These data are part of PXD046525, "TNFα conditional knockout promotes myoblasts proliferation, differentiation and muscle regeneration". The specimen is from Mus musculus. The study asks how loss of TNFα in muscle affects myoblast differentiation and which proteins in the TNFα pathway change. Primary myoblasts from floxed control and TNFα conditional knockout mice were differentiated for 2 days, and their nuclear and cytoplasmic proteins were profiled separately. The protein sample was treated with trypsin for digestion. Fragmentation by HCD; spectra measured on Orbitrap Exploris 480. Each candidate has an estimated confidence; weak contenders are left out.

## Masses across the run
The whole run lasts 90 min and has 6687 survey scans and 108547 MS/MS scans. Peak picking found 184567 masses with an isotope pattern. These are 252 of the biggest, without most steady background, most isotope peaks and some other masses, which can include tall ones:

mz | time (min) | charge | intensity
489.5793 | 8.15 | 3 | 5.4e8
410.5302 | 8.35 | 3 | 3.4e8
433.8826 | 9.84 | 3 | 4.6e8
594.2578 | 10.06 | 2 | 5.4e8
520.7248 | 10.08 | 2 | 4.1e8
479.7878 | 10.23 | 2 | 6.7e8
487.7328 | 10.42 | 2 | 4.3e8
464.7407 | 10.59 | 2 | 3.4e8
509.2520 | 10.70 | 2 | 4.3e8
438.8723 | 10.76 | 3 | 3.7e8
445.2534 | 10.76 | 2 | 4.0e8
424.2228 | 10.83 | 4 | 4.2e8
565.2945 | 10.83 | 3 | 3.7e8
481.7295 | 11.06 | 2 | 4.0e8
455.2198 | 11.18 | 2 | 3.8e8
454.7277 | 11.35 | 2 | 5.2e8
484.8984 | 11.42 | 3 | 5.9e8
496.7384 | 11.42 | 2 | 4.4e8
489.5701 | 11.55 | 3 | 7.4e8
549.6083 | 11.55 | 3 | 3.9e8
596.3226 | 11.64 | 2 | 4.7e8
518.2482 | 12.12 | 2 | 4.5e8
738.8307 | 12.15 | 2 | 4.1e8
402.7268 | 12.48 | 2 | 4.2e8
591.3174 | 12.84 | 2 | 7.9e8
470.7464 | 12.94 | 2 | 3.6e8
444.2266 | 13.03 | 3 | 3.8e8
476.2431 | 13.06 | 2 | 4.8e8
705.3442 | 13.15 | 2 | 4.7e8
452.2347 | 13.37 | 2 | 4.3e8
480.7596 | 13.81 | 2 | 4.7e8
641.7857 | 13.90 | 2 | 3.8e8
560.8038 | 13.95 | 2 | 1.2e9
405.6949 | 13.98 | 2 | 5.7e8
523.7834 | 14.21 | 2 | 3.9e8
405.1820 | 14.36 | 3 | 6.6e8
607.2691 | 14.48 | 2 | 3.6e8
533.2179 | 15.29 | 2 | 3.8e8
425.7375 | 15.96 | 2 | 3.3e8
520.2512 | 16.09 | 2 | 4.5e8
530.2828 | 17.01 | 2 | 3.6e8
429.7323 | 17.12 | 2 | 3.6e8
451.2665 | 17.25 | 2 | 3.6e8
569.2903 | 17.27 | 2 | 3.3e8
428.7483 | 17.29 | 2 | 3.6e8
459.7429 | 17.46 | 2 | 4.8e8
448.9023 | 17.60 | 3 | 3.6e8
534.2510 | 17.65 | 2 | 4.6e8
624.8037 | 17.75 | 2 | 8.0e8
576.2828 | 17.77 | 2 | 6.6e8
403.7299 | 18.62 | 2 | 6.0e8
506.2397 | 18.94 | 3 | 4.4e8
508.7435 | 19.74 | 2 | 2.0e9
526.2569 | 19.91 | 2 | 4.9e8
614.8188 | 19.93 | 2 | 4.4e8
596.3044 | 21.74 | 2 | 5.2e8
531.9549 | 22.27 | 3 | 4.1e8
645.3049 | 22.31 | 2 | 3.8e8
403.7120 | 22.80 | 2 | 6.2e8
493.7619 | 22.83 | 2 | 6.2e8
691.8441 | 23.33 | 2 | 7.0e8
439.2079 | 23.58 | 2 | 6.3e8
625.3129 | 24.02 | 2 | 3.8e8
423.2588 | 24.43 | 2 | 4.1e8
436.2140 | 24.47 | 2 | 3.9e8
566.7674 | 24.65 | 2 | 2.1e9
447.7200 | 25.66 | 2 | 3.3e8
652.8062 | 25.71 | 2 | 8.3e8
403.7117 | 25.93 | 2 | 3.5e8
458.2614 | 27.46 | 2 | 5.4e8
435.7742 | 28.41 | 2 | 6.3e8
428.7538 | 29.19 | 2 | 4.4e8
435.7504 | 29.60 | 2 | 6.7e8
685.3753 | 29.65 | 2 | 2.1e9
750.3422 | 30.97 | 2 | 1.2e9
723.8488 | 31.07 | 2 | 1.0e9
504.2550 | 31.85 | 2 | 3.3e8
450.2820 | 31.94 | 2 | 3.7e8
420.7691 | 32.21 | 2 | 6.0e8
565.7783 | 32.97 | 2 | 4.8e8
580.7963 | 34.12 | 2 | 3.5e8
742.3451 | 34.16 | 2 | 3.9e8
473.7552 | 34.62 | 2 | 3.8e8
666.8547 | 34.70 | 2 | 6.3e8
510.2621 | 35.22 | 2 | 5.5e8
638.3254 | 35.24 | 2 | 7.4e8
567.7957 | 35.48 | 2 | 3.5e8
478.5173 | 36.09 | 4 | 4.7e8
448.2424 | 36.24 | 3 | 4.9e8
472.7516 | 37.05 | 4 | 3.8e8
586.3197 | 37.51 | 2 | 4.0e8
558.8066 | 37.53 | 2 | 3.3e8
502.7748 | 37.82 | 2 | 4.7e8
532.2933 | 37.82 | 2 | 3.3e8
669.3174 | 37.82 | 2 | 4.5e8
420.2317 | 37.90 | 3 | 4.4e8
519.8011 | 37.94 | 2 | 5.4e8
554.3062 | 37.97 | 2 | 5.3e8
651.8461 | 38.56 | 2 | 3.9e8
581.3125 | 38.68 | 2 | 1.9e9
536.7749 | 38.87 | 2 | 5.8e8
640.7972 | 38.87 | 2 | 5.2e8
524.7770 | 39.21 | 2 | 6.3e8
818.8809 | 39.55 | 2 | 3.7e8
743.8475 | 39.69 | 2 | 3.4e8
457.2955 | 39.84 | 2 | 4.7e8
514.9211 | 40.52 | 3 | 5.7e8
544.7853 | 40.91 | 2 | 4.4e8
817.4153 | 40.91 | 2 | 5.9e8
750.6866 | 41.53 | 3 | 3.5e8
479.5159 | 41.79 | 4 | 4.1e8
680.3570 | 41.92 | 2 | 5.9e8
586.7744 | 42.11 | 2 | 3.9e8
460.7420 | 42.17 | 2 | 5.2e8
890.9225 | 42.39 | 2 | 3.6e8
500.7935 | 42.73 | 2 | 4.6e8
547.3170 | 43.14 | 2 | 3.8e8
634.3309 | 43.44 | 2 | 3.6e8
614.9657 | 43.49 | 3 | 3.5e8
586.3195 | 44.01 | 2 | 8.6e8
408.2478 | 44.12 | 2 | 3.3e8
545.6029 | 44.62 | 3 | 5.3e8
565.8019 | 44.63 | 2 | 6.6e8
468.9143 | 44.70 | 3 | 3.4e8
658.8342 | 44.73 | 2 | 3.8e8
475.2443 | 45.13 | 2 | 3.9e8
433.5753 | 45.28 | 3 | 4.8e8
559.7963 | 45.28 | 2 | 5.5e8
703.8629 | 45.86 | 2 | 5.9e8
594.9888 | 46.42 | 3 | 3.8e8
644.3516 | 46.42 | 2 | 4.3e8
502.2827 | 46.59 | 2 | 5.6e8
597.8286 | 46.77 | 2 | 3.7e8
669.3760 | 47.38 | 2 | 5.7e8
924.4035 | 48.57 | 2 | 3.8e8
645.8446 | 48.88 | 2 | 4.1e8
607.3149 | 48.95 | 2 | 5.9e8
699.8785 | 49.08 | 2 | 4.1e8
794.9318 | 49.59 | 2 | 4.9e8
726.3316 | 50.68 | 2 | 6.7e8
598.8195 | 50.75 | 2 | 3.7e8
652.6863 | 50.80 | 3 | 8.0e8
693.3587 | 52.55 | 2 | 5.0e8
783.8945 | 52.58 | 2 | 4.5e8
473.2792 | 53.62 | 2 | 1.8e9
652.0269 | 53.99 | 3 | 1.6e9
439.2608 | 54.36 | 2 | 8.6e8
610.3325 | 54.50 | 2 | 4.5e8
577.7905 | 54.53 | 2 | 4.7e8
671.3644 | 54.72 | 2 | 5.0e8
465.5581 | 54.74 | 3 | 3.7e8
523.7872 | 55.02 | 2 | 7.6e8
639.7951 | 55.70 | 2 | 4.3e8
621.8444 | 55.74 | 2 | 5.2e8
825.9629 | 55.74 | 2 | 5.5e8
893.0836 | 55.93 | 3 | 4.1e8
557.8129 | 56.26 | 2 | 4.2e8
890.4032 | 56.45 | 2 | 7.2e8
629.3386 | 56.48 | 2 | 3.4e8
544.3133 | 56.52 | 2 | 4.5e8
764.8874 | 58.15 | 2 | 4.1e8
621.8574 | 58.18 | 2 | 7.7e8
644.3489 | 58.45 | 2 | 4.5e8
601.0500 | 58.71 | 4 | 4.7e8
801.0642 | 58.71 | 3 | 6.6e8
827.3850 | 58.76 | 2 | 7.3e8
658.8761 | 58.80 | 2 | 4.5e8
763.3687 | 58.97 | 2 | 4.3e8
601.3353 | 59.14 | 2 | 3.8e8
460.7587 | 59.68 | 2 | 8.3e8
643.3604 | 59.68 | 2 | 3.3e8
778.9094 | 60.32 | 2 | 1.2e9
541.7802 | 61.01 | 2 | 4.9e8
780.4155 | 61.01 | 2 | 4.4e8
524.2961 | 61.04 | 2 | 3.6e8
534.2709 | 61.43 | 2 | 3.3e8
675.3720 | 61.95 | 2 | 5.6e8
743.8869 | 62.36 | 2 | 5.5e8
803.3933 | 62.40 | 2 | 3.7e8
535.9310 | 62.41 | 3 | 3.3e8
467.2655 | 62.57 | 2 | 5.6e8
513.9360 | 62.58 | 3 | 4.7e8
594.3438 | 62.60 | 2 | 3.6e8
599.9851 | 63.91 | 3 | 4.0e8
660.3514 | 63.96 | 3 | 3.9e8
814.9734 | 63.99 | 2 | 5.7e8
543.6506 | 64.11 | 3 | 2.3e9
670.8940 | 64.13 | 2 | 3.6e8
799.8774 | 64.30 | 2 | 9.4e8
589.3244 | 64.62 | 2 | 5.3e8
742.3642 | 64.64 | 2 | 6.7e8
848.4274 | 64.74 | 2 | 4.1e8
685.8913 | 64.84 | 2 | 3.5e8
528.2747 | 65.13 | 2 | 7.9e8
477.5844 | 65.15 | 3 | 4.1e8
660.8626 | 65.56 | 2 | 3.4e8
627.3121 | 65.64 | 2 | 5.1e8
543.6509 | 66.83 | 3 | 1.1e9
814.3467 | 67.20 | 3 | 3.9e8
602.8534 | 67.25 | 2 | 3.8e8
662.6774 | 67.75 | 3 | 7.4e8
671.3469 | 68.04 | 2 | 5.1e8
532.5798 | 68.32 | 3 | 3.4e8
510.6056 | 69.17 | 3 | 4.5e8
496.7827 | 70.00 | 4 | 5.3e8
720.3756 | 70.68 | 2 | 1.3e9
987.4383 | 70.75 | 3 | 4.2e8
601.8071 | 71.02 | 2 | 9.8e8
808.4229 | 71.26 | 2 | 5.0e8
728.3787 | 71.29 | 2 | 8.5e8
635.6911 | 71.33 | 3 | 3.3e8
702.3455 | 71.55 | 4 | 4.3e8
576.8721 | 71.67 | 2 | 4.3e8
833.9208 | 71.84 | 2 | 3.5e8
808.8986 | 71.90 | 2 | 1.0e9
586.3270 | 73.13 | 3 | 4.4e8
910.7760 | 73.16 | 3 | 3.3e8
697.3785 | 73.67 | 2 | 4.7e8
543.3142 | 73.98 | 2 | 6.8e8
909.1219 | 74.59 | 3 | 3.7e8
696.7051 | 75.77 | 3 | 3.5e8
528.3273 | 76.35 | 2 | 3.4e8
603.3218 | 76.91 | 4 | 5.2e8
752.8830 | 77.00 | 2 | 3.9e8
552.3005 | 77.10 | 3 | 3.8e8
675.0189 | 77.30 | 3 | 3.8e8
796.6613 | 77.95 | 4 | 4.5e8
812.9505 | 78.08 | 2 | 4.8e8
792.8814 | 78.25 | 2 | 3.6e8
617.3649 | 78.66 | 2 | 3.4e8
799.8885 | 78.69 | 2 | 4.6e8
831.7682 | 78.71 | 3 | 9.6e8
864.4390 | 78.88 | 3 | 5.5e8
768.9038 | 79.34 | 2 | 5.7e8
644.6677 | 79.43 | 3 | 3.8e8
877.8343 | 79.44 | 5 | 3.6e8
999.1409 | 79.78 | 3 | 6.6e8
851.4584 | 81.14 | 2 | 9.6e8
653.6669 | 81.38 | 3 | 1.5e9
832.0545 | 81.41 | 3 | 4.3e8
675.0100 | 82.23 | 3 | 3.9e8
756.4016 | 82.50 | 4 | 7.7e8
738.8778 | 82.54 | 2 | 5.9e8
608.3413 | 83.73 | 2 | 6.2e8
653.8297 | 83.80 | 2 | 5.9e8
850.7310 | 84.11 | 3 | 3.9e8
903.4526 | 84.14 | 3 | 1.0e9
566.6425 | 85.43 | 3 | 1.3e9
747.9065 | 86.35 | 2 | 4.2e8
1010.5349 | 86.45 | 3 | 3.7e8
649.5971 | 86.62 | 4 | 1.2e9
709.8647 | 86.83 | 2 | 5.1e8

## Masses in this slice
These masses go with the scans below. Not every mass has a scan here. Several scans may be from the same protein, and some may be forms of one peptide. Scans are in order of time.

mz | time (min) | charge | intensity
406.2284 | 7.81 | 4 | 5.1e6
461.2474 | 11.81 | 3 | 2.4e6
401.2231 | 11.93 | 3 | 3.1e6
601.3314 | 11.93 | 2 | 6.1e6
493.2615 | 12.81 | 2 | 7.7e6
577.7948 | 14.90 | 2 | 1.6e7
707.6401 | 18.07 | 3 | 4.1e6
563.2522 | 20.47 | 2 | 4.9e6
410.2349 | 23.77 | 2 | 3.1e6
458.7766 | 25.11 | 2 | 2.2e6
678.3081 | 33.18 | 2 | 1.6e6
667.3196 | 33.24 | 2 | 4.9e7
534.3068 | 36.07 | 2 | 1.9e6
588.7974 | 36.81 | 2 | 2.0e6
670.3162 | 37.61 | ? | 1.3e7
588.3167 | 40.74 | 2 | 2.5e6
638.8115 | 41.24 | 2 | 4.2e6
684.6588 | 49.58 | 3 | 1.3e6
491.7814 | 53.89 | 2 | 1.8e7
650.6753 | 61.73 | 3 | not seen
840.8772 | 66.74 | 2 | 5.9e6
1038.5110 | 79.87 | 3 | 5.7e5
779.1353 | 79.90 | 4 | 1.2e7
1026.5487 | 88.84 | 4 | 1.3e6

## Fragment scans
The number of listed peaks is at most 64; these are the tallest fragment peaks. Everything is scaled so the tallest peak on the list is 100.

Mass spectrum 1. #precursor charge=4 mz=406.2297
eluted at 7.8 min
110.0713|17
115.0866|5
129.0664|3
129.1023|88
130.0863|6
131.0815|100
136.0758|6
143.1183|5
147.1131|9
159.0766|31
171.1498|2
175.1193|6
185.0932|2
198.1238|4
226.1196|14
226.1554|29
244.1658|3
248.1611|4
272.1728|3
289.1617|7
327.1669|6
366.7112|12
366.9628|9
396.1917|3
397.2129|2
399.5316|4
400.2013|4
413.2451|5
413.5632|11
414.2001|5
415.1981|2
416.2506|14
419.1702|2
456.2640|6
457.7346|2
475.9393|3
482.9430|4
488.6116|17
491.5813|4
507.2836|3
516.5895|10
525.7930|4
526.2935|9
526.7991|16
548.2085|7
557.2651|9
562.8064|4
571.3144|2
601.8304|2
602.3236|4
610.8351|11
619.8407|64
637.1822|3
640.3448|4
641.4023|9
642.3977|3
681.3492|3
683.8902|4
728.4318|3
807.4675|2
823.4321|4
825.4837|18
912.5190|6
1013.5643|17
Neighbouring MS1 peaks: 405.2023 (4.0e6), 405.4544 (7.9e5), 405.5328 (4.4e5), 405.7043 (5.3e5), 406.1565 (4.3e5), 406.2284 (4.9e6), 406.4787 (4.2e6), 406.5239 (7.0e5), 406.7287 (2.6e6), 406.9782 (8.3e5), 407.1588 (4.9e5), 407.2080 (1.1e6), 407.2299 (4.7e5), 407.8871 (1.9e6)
Putative peptide: SAPKPQTSPSPKPATK (high, 99%)
Ions assigned: 147.1131 is y(1), 248.1611 is y(2), 416.2506 is y(4), 641.4023 is y(6), 728.4318 is y(7), 825.4837 is y(8), 413.2451 is y(8)(2+), 912.5190 is y(9), 1013.5643 is y(10), 507.2836 is y(10)(2+), 571.3144 is y(11)(2+), 619.8407 is y(12)(2+), 413.5632 is y(12)(3+), 683.8902 is y(13)(2+), 456.2640 is y(13)(3+), 488.6116 is y(14)(3+), 366.7112 is y(14)(4+), 159.0766 is b(2), 129.1023 is y(1)-18, 130.0863 is y(1)-17, 807.4675 is y(8)-18, 562.8064 is y(11)-17(2+), 610.8351 is y(12)-18(2+), 131.0815 is a(2), 185.0932 is internal SP, 198.1238 is internal PQ-28, 226.1196 is internal PQ, 226.1554 is internal PK, 327.1669 is internal PQT, 414.2001 is internal PQTS, 366.9628 is y(14)(4+)+i

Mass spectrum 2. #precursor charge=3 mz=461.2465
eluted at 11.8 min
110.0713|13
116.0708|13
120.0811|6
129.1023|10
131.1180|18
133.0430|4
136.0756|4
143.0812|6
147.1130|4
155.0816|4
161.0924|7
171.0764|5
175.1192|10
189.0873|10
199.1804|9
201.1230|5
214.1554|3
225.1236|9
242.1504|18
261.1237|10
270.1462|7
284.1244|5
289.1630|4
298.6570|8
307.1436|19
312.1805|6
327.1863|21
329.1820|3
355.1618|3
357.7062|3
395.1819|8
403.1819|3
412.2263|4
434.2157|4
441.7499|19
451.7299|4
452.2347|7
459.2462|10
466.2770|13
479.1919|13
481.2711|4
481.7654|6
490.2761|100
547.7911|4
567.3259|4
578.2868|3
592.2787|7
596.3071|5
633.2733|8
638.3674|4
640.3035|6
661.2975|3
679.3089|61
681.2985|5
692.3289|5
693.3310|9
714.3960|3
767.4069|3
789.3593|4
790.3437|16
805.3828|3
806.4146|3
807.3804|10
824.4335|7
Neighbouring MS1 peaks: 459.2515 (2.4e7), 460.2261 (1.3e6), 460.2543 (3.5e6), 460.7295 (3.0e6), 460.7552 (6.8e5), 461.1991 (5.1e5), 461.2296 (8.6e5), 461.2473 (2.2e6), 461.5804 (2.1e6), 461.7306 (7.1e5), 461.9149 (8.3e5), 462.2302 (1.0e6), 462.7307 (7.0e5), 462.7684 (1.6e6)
Putative peptide: STVDPPAPSAGR(me)GR (very low, 35%)
Ions assigned: 175.1192 is y(1), 714.3960 is y(7), 357.7062 is y(7)(2+), 441.7499 is y(9)(2+), 490.2761 is y(10)(2+), 547.7911 is y(11)(2+), 189.0873 is b(2), 403.1819 is b(4), 481.2711 is y(10)-18(2+), 481.7654 is y(10)-17(2+), 171.0764 is b(2)-18, 270.1462 is b(3)-18, 161.0924 is a(2)

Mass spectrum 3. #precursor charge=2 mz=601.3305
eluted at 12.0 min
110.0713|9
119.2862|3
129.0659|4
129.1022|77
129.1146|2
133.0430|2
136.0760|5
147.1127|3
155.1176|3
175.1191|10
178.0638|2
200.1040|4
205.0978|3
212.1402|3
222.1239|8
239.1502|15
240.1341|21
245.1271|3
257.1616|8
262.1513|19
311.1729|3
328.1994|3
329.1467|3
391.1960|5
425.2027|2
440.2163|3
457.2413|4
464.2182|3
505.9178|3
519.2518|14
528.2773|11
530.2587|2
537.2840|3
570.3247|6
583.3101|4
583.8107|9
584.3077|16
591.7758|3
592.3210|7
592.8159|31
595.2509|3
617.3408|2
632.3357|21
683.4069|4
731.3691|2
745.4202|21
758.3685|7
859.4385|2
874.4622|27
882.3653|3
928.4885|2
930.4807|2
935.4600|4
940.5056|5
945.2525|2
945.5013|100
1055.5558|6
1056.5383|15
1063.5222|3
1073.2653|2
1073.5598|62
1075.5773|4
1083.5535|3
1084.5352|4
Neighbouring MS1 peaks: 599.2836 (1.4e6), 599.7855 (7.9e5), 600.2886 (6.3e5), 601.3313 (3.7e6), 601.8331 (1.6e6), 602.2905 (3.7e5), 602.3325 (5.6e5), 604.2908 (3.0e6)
Putative peptide: KQAEILQESR (high, 99%)
Ions assigned: 175.1191 is y(1), 262.1513 is y(2), 391.1960 is y(3), 519.2518 is y(4), 632.3357 is y(5), 745.4202 is y(6), 874.4622 is y(7), 945.5013 is y(8), 1073.5598 is y(9), 537.2840 is y(9)(2+), 257.1616 is b(2), 328.1994 is b(3), 457.2413 is b(4), 570.3247 is b(5), 683.4069 is b(6), 940.5056 is b(8), 245.1271 is y(2)-17, 1055.5558 is y(9)-18, 1056.5383 is y(9)-17, 528.2773 is y(9)-18(2+), 239.1502 is b(2)-18, 240.1341 is b(2)-17, 311.1729 is b(3)-17, 440.2163 is b(4)-17, 592.3210 is p-18(2+), 592.8159 is p-17(2+), 200.1040 is internal QA, 329.1467 is internal QAE, 129.1146 is imm. R

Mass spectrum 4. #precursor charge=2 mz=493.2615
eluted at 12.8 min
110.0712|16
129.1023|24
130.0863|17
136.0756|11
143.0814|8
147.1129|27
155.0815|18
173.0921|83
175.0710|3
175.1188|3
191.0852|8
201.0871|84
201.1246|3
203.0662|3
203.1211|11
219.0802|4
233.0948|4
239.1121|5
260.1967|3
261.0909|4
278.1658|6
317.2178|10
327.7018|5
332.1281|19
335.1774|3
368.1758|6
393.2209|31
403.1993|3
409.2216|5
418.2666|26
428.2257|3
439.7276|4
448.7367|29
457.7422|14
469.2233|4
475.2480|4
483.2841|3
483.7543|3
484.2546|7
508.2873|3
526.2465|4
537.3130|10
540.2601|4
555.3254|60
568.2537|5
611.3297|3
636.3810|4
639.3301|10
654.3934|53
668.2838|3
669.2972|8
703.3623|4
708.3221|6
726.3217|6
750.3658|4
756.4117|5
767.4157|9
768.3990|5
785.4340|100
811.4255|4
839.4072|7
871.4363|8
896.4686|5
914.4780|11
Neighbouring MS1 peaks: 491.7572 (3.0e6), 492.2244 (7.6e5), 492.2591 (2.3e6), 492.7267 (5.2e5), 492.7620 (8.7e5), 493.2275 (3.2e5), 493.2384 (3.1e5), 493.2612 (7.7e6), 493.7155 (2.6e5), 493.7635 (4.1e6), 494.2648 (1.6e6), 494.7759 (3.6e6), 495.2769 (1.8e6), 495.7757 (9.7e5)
Putative peptide: AEMVHTGLK (high, 99%)
Ions assigned: 147.1129 is y(1), 260.1967 is y(2), 317.2178 is y(3), 418.2666 is y(4), 555.3254 is y(5), 278.1658 is y(5)(2+), 654.3934 is y(6), 327.7018 is y(6)(2+), 785.4340 is y(7), 393.2209 is y(7)(2+), 914.4780 is y(8), 457.7422 is y(8)(2+), 201.0871 is b(2), 332.1281 is b(3), 568.2537 is b(5), 669.2972 is b(6), 726.3217 is b(7), 839.4072 is b(8), 129.1023 is y(1)-18, 130.0863 is y(1)-17, 201.1246 is y(4)-17(2+), 537.3130 is y(5)-18, 636.3810 is y(6)-18, 896.4686 is y(8)-18, 448.7367 is y(8)-18(2+), 173.0921 is a(2), 540.2601 is a(5), 484.2546 is p-18(2+), 233.0948 is internal EM-28, 239.1121 is internal HT, 261.0909 is internal EM, 368.1758 is internal MVH, 409.2216 is internal HTGL, 469.2233 is internal MVHT, 110.0712 is imm. H

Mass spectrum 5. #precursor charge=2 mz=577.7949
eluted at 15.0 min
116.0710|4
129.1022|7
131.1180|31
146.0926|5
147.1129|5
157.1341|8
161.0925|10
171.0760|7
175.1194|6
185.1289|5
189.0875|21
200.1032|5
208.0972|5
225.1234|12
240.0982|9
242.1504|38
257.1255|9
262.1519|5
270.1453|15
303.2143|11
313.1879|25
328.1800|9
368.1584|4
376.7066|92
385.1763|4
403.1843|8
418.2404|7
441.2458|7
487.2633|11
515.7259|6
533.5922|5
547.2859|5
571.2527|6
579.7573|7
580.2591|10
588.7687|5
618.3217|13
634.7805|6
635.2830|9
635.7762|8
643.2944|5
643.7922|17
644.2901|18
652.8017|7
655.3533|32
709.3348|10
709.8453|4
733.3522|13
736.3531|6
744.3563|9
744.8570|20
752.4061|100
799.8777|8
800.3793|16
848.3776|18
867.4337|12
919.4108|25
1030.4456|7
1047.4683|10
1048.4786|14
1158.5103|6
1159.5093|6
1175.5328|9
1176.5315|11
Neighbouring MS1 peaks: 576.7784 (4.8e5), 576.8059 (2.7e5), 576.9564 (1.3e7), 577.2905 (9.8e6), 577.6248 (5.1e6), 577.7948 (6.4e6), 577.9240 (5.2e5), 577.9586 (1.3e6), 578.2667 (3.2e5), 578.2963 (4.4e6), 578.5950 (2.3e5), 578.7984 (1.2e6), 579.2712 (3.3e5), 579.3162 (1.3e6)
Putative peptide: STVDPPAPSAGR (high, 99%)
Ions assigned: 175.1194 is y(1), 487.2633 is y(5), 655.3533 is y(7), 328.1800 is y(7)(2+), 752.4061 is y(8), 376.7066 is y(8)(2+), 867.4337 is y(9), 189.0875 is b(2), 403.1843 is b(4), 171.0760 is b(2)-18, 270.1453 is b(3)-18, 385.1763 is b(4)-18, 161.0925 is a(2)

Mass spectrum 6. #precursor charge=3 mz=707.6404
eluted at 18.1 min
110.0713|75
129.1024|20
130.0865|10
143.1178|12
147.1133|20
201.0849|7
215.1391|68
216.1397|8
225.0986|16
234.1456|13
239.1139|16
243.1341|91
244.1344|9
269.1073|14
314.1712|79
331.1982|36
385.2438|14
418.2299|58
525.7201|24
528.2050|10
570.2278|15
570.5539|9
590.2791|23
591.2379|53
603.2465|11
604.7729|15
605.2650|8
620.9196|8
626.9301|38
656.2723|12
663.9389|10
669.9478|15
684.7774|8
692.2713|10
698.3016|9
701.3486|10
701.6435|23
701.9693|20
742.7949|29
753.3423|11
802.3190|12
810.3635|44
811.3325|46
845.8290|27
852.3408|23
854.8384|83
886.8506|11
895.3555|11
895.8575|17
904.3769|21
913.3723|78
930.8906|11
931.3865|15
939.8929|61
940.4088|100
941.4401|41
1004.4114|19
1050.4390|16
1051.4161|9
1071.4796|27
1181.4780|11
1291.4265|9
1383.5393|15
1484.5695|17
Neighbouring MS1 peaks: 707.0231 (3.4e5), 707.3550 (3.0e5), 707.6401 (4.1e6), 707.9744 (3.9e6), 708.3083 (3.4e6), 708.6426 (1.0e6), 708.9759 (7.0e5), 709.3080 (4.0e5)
Putative peptide: LEAVSHTSDMHCGYGDSPSK (high, 99%)
Ions assigned: 147.1133 is y(1), 234.1456 is y(2), 331.1982 is y(3), 418.2299 is y(4), 590.2791 is y(6), 753.3423 is y(7), 810.3635 is y(8), 913.3723 is y(9), 1050.4390 is y(10), 525.7201 is y(10)(2+), 1181.4780 is y(11), 591.2379 is y(11)(2+), 1383.5393 is y(13), 692.2713 is y(13)(2+), 1484.5695 is y(14), 742.7949 is y(14)(2+), 854.8384 is y(16)(2+), 904.3769 is y(17)(2+), 939.8929 is y(18)(2+), 626.9301 is y(18)(3+), 1004.4114 is y(19)(2+), 669.9478 is y(19)(3+), 243.1341 is b(2), 314.1712 is b(3), 1071.4796 is b(10), 604.7729 is b(11)(2+), 656.2723 is b(12)(2+), 852.3408 is b(16)(2+), 895.8575 is b(17)(2+), 129.1024 is y(1)-18, 130.0865 is y(1)-17, 895.3555 is y(9)-18, 802.3190 is y(15)-18(2+), 845.8290 is y(16)-18(2+), 930.8906 is y(18)-18(2+), 931.3865 is y(18)-17(2+), 886.8506 is b(17)-18(2+), 215.1391 is a(2), 701.6435 is p-18(3+), 701.9693 is p-17(3+), 225.0986 is internal SH, 239.1139 is internal HT, 269.1073 is internal MH, 110.0713 is imm. H

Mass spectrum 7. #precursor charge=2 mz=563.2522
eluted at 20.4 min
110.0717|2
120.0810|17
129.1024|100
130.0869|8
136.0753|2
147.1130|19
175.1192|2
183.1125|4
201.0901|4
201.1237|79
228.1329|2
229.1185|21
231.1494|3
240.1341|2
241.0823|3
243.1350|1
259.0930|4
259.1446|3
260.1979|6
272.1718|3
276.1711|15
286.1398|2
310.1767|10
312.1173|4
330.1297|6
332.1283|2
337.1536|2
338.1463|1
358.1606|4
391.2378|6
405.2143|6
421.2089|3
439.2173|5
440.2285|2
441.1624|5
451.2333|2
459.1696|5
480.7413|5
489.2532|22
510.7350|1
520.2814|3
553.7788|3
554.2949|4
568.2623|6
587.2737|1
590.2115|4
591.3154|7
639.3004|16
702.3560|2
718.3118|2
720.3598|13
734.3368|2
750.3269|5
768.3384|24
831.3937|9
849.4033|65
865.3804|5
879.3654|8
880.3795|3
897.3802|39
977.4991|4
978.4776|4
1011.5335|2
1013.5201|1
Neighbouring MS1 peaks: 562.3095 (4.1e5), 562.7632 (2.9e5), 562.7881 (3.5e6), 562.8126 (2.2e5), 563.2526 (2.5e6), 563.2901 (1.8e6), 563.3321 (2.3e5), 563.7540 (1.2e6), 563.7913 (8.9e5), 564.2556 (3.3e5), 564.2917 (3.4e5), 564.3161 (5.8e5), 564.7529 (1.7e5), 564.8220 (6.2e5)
Putative peptide: DLEEAEEYK (high, 99%)
Ions assigned: 147.1130 is y(1), 310.1767 is y(2), 439.2173 is y(3), 568.2623 is y(4), 639.3004 is y(5), 768.3384 is y(6), 897.3802 is y(7), 229.1185 is b(2), 358.1606 is b(3), 129.1024 is y(1)-18, 130.0869 is y(1)-17, 421.2089 is y(3)-18, 750.3269 is y(6)-18, 879.3654 is y(7)-18, 201.1237 is a(2), 312.1173 is internal EEA-18, 330.1297 is internal EEA, 459.1696 is internal EEAE, 136.0753 is imm. Y

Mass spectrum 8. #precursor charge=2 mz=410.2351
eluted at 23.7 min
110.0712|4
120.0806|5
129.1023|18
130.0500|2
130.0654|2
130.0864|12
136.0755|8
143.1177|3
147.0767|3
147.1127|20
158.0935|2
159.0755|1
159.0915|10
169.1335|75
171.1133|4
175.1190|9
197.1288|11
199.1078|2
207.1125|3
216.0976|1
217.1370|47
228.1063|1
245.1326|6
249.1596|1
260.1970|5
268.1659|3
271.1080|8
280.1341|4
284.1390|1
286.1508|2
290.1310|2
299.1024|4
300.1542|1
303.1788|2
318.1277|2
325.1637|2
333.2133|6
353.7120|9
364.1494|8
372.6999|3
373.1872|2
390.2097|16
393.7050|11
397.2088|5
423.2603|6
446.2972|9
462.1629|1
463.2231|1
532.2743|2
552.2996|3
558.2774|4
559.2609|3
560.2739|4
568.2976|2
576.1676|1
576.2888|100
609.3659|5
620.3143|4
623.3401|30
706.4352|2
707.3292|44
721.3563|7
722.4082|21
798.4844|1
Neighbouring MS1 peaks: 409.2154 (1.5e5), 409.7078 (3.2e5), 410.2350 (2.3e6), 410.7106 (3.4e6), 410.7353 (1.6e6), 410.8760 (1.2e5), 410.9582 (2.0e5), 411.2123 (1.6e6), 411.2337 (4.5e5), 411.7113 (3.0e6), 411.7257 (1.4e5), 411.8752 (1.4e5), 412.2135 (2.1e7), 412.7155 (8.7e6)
Putative peptide: PVAEYLK (high, 99%)
Ions assigned: 147.1127 is y(1), 260.1970 is y(2), 423.2603 is y(3), 552.2996 is y(4), 623.3401 is y(5), 722.4082 is y(6), 197.1288 is b(2), 268.1659 is b(3), 397.2088 is b(4), 560.2739 is b(5), 129.1023 is y(1)-18, 130.0864 is y(1)-17, 169.1335 is a(2), 532.2743 is a(5), 300.1542 is internal VAE, 364.1494 is internal AEY, 136.0755 is imm. Y

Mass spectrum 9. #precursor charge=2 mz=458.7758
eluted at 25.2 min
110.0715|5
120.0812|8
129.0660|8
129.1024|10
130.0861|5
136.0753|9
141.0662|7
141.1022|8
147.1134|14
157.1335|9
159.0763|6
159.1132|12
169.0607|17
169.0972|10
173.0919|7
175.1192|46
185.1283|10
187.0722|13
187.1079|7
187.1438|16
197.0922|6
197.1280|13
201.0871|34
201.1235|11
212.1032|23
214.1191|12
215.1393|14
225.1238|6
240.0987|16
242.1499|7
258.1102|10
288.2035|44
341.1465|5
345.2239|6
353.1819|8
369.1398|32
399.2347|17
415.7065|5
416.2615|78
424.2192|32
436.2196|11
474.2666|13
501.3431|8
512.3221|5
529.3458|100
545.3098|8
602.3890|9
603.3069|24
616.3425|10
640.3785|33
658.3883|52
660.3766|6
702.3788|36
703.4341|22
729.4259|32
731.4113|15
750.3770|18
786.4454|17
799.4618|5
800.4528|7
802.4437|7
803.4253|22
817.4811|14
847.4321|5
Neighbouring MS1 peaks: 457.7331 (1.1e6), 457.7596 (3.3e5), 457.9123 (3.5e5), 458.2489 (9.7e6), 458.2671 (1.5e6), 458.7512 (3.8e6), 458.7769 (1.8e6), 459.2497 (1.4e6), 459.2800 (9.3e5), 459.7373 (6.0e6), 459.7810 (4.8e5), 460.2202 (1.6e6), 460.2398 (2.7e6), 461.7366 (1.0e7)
Putative peptide: VNTTLQIK (fairly high, 90%)
Ions assigned: 147.1134 is y(1), 501.3431 is y(4), 602.3890 is y(5), 703.4341 is y(6), 817.4811 is y(7), 214.1191 is b(2), 129.1024 is y(1)-18, 130.0861 is y(1)-17, 800.4528 is y(7)-17, 197.0922 is b(2)-17

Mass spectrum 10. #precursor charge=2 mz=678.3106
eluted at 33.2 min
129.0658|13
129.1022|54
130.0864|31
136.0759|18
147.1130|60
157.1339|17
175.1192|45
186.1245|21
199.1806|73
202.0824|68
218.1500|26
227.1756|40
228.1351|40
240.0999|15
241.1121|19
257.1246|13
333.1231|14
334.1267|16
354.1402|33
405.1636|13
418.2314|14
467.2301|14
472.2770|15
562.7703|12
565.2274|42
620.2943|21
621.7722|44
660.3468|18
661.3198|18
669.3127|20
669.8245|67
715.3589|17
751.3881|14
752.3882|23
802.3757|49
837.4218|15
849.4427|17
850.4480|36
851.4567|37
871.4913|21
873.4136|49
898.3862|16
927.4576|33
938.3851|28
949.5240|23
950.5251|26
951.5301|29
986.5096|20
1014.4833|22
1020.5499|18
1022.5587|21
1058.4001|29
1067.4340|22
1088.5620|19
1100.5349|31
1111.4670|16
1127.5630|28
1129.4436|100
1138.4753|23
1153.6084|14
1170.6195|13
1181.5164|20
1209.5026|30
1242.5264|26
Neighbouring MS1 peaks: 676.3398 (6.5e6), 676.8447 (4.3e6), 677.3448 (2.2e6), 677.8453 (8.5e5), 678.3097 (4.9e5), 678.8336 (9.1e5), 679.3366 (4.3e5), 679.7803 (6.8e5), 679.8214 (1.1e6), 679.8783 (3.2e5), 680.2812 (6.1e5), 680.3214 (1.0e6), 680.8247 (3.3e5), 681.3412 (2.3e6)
Putative peptide: ILAC(cam)DDLDEAAK plus a sodium ion in place of a proton (+21.982 Da), site not determined (fairly high, 90%)
Ions assigned: 147.1130 is y(1), 218.1500 is y(2), 418.2314 is y(4), 898.3862 is y(8), 1058.4001 is y(9), 1129.4436 is y(10), 565.2274 is y(10)(2+), 1242.5264 is y(11), 621.7722 is y(11)(2+), 227.1756 is b(2), 938.3851 is b(8), 1067.4340 is b(9), 1138.4753 is b(10), 1209.5026 is b(11), 129.1022 is y(1)-18, 130.0864 is y(1)-17, 199.1806 is a(2), 1181.5164 is a(11), 669.3127 is p-18(2+)

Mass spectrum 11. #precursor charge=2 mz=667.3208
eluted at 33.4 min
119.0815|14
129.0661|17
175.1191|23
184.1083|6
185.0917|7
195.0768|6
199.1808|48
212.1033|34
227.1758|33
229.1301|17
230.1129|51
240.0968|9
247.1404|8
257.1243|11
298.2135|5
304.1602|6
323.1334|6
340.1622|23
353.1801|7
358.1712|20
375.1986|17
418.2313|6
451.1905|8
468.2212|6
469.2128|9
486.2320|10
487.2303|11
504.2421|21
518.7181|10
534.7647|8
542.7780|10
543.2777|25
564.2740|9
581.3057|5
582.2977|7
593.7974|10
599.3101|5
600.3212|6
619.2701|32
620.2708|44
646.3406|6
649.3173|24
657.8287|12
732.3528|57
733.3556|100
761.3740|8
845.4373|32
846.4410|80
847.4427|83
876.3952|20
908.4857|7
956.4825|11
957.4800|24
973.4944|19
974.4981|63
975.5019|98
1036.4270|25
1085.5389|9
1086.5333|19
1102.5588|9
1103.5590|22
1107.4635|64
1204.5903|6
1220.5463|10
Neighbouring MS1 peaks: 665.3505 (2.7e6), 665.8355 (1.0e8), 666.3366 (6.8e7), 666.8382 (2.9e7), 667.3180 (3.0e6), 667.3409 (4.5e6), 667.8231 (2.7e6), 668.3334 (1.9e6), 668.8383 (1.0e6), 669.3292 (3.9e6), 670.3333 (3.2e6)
Compared with scan 10, the neutral mass is about 21.98 Da lighter. Shared peaks include that scan's b(2) and y(4). Shifted by that mass: scan 10's y(8) to 876.3952, y(9) to 1036.4270, y(10) to 1107.4635, y(11) to 1220.5463.
Putative peptide: ILAC(cam)DDLDEAAK (high, 99%)
Ions assigned: 418.2313 is y(4), 646.3406 is y(6), 761.3740 is y(7), 876.3952 is y(8), 1036.4270 is y(9), 518.7181 is y(9)(2+), 1107.4635 is y(10), 1220.5463 is y(11), 227.1758 is b(2), 298.2135 is b(3), 199.1808 is a(2)

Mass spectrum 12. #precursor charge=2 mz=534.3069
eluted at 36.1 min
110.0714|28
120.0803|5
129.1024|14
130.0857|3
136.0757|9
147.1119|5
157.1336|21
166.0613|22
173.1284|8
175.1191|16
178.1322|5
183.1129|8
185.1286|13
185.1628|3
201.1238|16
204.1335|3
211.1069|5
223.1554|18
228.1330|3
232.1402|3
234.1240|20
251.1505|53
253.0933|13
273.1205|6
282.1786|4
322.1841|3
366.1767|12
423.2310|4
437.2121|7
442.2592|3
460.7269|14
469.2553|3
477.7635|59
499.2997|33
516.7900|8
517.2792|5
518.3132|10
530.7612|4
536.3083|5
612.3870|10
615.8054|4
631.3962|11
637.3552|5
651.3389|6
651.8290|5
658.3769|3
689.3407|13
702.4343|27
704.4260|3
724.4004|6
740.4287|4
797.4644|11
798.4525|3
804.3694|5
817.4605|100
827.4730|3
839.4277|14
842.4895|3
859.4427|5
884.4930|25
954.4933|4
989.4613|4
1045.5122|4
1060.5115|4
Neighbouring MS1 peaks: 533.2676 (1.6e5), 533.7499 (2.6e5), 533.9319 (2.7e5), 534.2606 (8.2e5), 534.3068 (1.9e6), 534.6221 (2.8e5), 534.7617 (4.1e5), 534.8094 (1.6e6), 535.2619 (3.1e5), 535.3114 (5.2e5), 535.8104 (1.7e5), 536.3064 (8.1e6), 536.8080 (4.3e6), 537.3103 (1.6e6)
Putative peptide: LHDAIMIVR (high, 99%)
Ions assigned: 175.1191 is y(1), 518.3132 is y(4), 631.3962 is y(5), 702.4343 is y(6), 817.4605 is y(7), 477.7635 is y(8)(2+), 251.1505 is b(2), 366.1767 is b(3), 437.2121 is b(4), 469.2553 is y(8)-17(2+), 223.1554 is a(2), 157.1336 is internal AI-28, 185.1286 is internal AI, 253.0933 is internal HD, 110.0714 is imm. H

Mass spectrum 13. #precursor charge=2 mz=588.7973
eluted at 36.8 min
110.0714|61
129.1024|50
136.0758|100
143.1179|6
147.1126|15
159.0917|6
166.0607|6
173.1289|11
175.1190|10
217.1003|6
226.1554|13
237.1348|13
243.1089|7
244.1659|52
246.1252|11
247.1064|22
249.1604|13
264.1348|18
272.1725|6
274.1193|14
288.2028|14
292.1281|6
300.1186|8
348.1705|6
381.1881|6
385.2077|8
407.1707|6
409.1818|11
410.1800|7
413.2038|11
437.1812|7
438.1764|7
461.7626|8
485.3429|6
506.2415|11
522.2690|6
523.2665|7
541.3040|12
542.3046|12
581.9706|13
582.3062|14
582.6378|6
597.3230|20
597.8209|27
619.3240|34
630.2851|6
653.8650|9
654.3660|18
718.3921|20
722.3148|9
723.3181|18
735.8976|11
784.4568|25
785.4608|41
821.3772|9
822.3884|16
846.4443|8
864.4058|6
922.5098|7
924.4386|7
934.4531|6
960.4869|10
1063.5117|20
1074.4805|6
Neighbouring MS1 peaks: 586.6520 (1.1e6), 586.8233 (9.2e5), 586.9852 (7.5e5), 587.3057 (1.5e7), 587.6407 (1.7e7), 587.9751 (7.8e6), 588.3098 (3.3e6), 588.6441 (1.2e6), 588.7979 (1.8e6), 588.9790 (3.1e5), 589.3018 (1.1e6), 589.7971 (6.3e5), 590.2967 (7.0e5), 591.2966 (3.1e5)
Putative peptide: ICNQVLVCER (fairly high, 90%)
Ions assigned: 175.1190 is y(1), 407.1707 is y(3), 506.2415 is y(4), 619.3240 is y(5), 718.3921 is y(6), 846.4443 is y(7), 960.4869 is y(8), 1063.5117 is y(9), 217.1003 is b(2)

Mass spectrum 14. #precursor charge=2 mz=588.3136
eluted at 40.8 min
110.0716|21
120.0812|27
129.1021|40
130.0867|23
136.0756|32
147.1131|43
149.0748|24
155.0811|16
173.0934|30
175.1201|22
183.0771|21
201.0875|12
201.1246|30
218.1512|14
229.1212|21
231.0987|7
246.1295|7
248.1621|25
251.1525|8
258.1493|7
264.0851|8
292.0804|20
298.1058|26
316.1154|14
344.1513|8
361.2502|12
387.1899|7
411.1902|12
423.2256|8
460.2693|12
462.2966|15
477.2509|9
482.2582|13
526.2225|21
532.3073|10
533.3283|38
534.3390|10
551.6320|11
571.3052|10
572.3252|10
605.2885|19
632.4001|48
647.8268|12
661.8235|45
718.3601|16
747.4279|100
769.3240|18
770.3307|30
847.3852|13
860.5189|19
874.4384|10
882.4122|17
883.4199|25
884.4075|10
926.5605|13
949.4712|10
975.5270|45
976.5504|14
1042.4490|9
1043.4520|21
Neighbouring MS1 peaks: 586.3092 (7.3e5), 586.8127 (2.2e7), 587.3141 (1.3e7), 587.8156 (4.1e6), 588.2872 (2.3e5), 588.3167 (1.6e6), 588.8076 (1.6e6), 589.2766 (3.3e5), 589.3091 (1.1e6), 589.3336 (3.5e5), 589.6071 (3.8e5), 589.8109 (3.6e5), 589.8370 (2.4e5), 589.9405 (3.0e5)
Putative peptide: EADLDVATITK (high, 99%)
Ions assigned: 147.1131 is y(1), 248.1621 is y(2), 361.2502 is y(3), 462.2966 is y(4), 533.3283 is y(5), 632.4001 is y(6), 747.4279 is y(7), 860.5189 is y(8), 975.5270 is y(9), 201.0875 is b(2), 316.1154 is b(3), 129.1021 is y(1)-18, 130.0867 is y(1)-17, 183.0771 is b(2)-18, 298.1058 is b(3)-18, 411.1902 is b(4)-18, 526.2225 is b(5)-18, 173.0934 is a(2), 201.1246 is internal DL-28, 229.1212 is internal DL, 387.1899 is internal DVAT

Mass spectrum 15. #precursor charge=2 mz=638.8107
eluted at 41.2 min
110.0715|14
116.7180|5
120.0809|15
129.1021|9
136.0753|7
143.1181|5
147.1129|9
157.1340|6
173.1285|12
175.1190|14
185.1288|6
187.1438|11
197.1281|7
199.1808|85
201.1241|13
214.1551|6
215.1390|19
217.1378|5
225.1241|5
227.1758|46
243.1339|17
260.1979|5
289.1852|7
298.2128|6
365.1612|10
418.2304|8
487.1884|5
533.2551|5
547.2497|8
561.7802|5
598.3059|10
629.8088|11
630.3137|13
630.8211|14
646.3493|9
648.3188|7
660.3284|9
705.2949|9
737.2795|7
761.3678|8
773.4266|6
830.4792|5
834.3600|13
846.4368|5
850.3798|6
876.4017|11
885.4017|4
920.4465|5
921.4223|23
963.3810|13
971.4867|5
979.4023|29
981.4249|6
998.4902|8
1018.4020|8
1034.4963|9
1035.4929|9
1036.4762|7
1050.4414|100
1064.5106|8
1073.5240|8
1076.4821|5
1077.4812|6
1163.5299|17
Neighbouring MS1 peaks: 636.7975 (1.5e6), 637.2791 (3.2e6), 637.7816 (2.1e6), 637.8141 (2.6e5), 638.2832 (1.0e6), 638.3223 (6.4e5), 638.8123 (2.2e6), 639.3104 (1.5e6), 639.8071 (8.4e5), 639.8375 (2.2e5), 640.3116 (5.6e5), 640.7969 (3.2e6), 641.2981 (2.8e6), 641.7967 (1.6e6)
Against scan 11, this peptide measures about 57.02 Da lighter. The peaks in common include scan 11's b(2), b(3), y(4), y(7) and y(8). Moved by the same mass: that scan's y(9) to 979.4023, y(10) to 1050.4414, y(11) to 1163.5299.
Putative peptide: ILACDDLDEAAK (high, 99%)
Ions assigned: 147.1129 is y(1), 289.1852 is y(3), 418.2304 is y(4), 533.2551 is y(5), 761.3678 is y(7), 876.4017 is y(8), 979.4023 is y(9), 1050.4414 is y(10), 1163.5299 is y(11), 227.1758 is b(2), 298.2128 is b(3), 129.1021 is y(1)-18, 201.1241 is y(2)-17, 199.1808 is a(2), 629.8088 is p-18(2+), 157.1340 is internal LA-28, 185.1288 is internal LA, 630.3137 is p-18(2+)+i, 630.8211 is p-18(2+)+2i

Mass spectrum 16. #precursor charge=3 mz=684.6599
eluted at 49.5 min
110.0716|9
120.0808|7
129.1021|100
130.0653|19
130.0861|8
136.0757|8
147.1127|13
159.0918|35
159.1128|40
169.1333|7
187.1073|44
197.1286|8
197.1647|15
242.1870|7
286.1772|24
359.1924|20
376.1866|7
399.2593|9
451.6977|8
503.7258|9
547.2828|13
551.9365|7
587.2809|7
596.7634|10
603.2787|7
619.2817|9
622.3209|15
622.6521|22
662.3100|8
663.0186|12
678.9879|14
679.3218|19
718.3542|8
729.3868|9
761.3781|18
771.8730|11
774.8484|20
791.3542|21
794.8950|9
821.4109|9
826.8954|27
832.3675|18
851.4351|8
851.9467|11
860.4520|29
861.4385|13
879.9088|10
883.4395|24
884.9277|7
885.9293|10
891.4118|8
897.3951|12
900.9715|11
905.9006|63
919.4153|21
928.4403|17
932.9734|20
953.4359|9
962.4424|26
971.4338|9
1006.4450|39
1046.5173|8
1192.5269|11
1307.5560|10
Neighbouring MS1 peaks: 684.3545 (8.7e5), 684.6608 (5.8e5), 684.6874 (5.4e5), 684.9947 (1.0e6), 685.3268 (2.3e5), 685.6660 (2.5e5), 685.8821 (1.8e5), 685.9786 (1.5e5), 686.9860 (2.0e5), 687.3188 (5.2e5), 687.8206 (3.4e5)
Putative peptide: KIFDLQDWSQEDERDK (high, 99%)
Ions assigned: 147.1127 is y(1), 547.2828 is y(4), 662.3100 is y(5), 791.3542 is y(6), 919.4153 is y(7), 1006.4450 is y(8), 503.7258 is y(8)(2+), 1192.5269 is y(9), 596.7634 is y(9)(2+), 1307.5560 is y(10), 774.8484 is y(12)(2+), 832.3675 is y(13)(2+), 905.9006 is y(14)(2+), 962.4424 is y(15)(2+), 242.1870 is b(2), 860.4520 is b(7), 953.4359 is b(15)(2+), 129.1021 is y(1)-18, 130.0861 is y(1)-17, 451.6977 is y(7)-17(2+), 897.3951 is y(14)-17(2+), 678.9879 is p-17(3+), 376.1866 is internal IFD, 120.0808 is imm. F, 159.0918 is imm. W, 679.3218 is p-17(3+)+i
Likely also present: SVVLMSHLGRPDGVPM(ox)PDK (3+), giving 187.1073 is b(2), 286.1772 is b(3), 359.1924 is y(3), 399.2593 is b(4), 603.2787 is y(5)

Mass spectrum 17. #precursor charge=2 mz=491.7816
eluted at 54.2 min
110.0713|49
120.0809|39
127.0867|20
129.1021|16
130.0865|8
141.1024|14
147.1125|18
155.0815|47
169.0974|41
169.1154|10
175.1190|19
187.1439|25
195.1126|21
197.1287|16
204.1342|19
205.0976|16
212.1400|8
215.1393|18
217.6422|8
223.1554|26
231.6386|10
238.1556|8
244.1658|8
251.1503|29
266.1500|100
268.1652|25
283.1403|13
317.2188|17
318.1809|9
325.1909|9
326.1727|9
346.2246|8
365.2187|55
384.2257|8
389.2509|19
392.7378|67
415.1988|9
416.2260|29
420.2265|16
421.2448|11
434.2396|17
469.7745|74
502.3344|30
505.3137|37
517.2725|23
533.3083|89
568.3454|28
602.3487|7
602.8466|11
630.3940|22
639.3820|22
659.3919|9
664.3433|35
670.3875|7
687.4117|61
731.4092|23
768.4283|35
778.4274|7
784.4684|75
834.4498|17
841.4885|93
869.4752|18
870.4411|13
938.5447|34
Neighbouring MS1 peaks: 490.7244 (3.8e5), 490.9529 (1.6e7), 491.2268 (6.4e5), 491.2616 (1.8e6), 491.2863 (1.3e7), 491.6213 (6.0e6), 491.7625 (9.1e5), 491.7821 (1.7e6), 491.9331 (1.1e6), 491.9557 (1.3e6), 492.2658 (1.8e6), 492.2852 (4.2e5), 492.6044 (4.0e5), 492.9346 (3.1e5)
Putative peptide: none found

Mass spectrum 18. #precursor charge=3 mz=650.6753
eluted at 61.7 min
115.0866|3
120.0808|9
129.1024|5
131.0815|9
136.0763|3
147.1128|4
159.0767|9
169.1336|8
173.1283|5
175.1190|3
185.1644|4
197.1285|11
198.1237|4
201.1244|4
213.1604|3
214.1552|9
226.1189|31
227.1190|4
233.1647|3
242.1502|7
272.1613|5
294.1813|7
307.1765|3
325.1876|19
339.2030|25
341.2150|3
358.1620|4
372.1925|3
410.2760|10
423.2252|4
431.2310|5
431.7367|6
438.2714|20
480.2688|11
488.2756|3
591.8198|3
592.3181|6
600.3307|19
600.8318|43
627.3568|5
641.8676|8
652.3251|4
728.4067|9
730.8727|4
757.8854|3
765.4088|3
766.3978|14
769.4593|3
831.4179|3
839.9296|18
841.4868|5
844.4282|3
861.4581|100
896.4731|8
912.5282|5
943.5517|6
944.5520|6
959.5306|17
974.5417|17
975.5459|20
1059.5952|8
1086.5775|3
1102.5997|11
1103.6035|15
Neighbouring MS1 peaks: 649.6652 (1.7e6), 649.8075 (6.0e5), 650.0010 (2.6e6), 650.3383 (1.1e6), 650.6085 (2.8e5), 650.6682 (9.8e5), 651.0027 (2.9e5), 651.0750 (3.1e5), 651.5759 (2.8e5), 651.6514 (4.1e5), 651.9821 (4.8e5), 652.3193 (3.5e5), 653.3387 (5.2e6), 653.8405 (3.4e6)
Putative peptide: SALFAQINQGESITHALK plus a sodium ion in place of a proton (+21.982 Da), site not determined (low, 40%)
Ions assigned: 147.1128 is y(1), 769.4593 is y(7), 730.8727 is y(13)(2+), 766.3978 is y(14)(2+), 839.9296 is y(15)(2+), 896.4731 is y(16)(2+), 159.0767 is b(2), 272.1613 is b(3), 129.1024 is y(1)-18, 757.8854 is y(14)-17(2+), 831.4179 is y(15)-17(2+), 131.0815 is a(2), 120.0808 is imm. F

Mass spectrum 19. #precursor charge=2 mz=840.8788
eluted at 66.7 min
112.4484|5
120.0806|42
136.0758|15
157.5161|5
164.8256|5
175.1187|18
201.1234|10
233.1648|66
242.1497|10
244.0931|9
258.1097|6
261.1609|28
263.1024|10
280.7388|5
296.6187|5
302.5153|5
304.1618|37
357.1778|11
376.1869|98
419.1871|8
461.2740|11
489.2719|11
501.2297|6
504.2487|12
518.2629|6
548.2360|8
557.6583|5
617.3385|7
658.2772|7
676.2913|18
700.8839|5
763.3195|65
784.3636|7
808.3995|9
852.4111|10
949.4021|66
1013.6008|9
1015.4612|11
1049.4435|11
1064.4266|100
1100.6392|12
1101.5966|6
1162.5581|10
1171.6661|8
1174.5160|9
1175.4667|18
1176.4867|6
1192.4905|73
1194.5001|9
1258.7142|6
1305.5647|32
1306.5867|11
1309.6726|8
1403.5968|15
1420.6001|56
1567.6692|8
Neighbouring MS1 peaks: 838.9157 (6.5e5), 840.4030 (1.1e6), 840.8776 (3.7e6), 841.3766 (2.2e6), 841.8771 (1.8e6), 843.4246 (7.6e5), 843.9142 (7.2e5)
Putative peptide: IFDLQDWSQEDER (high, 99%)
Ions assigned: 175.1187 is y(1), 304.1618 is y(2), 419.1871 is y(3), 548.2360 is y(4), 676.2913 is y(5), 763.3195 is y(6), 949.4021 is y(7), 1064.4266 is y(8), 1192.4905 is y(9), 1305.5647 is y(10), 1420.6001 is y(11), 1567.6692 is y(12), 261.1609 is b(2), 376.1869 is b(3), 489.2719 is b(4), 617.3385 is b(5), 658.2772 is y(5)-18, 1175.4667 is y(9)-17, 233.1648 is a(2), 461.2740 is a(4), 242.1497 is internal LQ, 244.0931 is internal QD, 258.1097 is internal QE, 263.1024 is internal FD, 357.1778 is internal DLQ, 504.2487 is internal FDLQ, 120.0806 is imm. F

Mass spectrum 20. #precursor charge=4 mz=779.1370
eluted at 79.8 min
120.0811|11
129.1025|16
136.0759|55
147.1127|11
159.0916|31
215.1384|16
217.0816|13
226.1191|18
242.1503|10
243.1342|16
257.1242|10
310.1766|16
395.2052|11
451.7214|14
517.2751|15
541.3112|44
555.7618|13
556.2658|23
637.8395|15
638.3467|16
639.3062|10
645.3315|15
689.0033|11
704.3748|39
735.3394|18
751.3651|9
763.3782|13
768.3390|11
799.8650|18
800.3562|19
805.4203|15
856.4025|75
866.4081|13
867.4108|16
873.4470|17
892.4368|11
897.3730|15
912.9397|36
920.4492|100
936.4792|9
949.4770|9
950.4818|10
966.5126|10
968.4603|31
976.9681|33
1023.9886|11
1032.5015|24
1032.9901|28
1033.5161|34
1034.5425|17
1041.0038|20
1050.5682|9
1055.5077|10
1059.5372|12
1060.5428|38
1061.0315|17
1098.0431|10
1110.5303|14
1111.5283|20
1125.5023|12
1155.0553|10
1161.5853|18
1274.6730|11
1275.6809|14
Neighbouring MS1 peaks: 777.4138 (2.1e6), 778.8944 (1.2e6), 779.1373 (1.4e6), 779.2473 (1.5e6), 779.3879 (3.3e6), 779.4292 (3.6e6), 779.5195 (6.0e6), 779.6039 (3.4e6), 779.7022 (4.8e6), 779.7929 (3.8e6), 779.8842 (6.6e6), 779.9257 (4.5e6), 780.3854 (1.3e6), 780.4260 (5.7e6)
Relative to scan 7, this peptide measures about 1988.03 Da heavier. Shared peaks include scan 7's y(1), y(2), y(5), y(6) and y(7).
Putative peptide: RLEAAYTDLQQILESEKDLEEAEEYK (high, 99%)
Ions assigned: 147.1127 is y(1), 310.1766 is y(2), 639.3062 is y(5), 768.3390 is y(6), 897.3730 is y(7), 1125.5023 is y(9), 735.3394 is y(12)(2+), 799.8650 is y(13)(2+), 856.4025 is y(14)(2+), 912.9397 is y(15)(2+), 976.9681 is y(16)(2+), 1041.0038 is y(17)(2+), 1155.0553 is y(19)(2+), 541.3112 is b(5), 704.3748 is b(6), 805.4203 is b(7), 920.4492 is b(8), 1033.5161 is b(9), 517.2751 is b(9)(2+), 1161.5853 is b(10), 645.3315 is b(11)(2+), 892.4368 is b(23)(3+), 129.1025 is y(1)-18, 968.4603 is y(16)-17(2+), 1032.5015 is y(17)-17(2+), 451.7214 is b(8)-18(2+), 215.1384 is internal LE-28, 217.0816 is internal TD, 242.1503 is internal LQ, 243.1342 is internal LE, 257.1242 is internal QQ, 136.0759 is imm. Y

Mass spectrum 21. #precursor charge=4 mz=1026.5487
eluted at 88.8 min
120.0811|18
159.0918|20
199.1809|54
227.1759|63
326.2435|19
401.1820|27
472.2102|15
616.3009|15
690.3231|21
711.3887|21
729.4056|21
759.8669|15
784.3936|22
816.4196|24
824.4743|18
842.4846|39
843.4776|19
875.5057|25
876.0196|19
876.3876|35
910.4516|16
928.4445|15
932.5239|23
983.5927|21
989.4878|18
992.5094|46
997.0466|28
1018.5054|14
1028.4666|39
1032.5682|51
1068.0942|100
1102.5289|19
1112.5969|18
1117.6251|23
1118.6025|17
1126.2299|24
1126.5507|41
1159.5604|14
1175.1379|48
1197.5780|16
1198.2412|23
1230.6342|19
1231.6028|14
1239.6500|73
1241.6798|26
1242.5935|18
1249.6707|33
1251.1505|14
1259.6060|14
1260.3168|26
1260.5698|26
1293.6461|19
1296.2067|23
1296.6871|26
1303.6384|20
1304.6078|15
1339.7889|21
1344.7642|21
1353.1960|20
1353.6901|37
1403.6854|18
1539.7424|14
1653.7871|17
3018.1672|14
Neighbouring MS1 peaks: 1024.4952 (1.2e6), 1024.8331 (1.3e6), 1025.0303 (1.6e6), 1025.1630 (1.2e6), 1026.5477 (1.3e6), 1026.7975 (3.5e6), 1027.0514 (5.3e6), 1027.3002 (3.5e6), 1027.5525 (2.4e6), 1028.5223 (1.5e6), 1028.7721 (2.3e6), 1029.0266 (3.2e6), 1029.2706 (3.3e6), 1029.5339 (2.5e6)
Putative peptide: SFQGPVLIGSAQGGVNIEDVAAENPEAIVKEPIDIVEGIK (fairly high, 90%)
Ions assigned: 983.5927 is y(9), 1339.7889 is y(12), 875.5057 is y(16)(2+), 932.5239 is y(17)(2+), 997.0466 is y(18)(2+), 1032.5682 is y(19)(2+), 1068.0942 is y(20)(2+), 1117.6251 is y(21)(2+), 1175.1379 is y(22)(2+), 1239.6500 is y(23)(2+), 1296.2067 is y(24)(2+), 1353.1960 is y(25)(2+), 616.3009 is b(6), 729.4056 is b(7), 842.4846 is b(8), 1230.6342 is y(23)-18(2+), 711.3887 is b(7)-18, 824.4743 is b(8)-18, 326.2435 is internal VLI, 120.0811 is imm. F, 1353.6901 is y(25)(2+)+i

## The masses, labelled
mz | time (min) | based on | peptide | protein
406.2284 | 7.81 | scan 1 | SAPKPQTSPSPKPATK | Cap1
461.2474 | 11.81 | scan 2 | STVDPPAPSAGR(me)GR (only a guess) | Cct7, if the peptide is right
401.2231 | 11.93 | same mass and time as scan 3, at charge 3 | KQAEILQESR | Tbca
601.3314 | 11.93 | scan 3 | KQAEILQESR | Tbca
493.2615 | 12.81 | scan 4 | AEMVHTGLK | Cap1
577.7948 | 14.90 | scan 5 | STVDPPAPSAGR | Cct7
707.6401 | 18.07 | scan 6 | LEAVSHTSDMHCGYGDSPSK | Cap1
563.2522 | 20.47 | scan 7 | DLEEAEEYK | Tbca
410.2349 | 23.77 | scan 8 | PVAEYLK | Cap1
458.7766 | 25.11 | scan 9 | VNTTLQIK | Cap1
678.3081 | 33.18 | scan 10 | ILAC(cam)DDLDEAAK, carrying a sodium ion in place of a proton (+21.982 Da) at an undetermined site | Sucla2
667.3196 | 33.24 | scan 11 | ILAC(cam)DDLDEAAK | Sucla2
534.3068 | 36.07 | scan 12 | LHDAIMIVR | Cct7
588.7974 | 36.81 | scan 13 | ICNQVLVCER | Sucla2
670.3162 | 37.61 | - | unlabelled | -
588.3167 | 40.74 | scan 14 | EADLDVATITK | Nup107
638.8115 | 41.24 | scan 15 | ILACDDLDEAAK | Sucla2
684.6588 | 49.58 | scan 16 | KIFDLQDWSQEDERDK | Sucla2
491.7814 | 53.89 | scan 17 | unlabelled | -
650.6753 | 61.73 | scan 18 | SALFAQINQGESITHALK with a sodium ion in place of a proton (+21.982 Da) (unlocalised) (only a guess) | Cap1, if the peptide is right
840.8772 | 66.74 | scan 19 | IFDLQDWSQEDER | Sucla2
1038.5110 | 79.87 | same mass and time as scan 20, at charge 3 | RLEAAYTDLQQILESEKDLEEAEEYK | Tbca
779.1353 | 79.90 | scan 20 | RLEAAYTDLQQILESEKDLEEAEEYK | Tbca
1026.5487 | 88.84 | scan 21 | SFQGPVLIGSAQGGVNIEDVAAENPEAIVKEPIDIVEGIK | Sucla2

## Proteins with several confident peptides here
- Scans 1, 4, 6, 8 and 9: 5 peptides of Adenylyl cyclase-associated protein 1 (Cap1, P40124). These scans cover residues 18-37, 53-59, 72-80, 300-315 and 356-363 of its 474 residues. Scan 18 may belong here too.
- Scans 3, 7 and 20: 3 peptides of Tubulin-specific chaperone A (Tbca, P48428). These scans cover residues 52-61 and 70-95 of its 108 residues.
- Scans 5 and 12: 2 peptides of T-complex protein 1 subunit eta (Cct7, P80313). These scans cover residues 389-397 and 525-536 of its 544 residues. Scan 2 may belong here too.
- Scans 10, 11, 13, 15, 16, 19 and 21: 5 peptides of Succinate--CoA ligase [ADP-forming] subunit beta, mitochondrial (Sucla2, Q9Z2I9). These scans cover residues 151-160, 176-215, 287-302 and 427-438 of its 463 residues.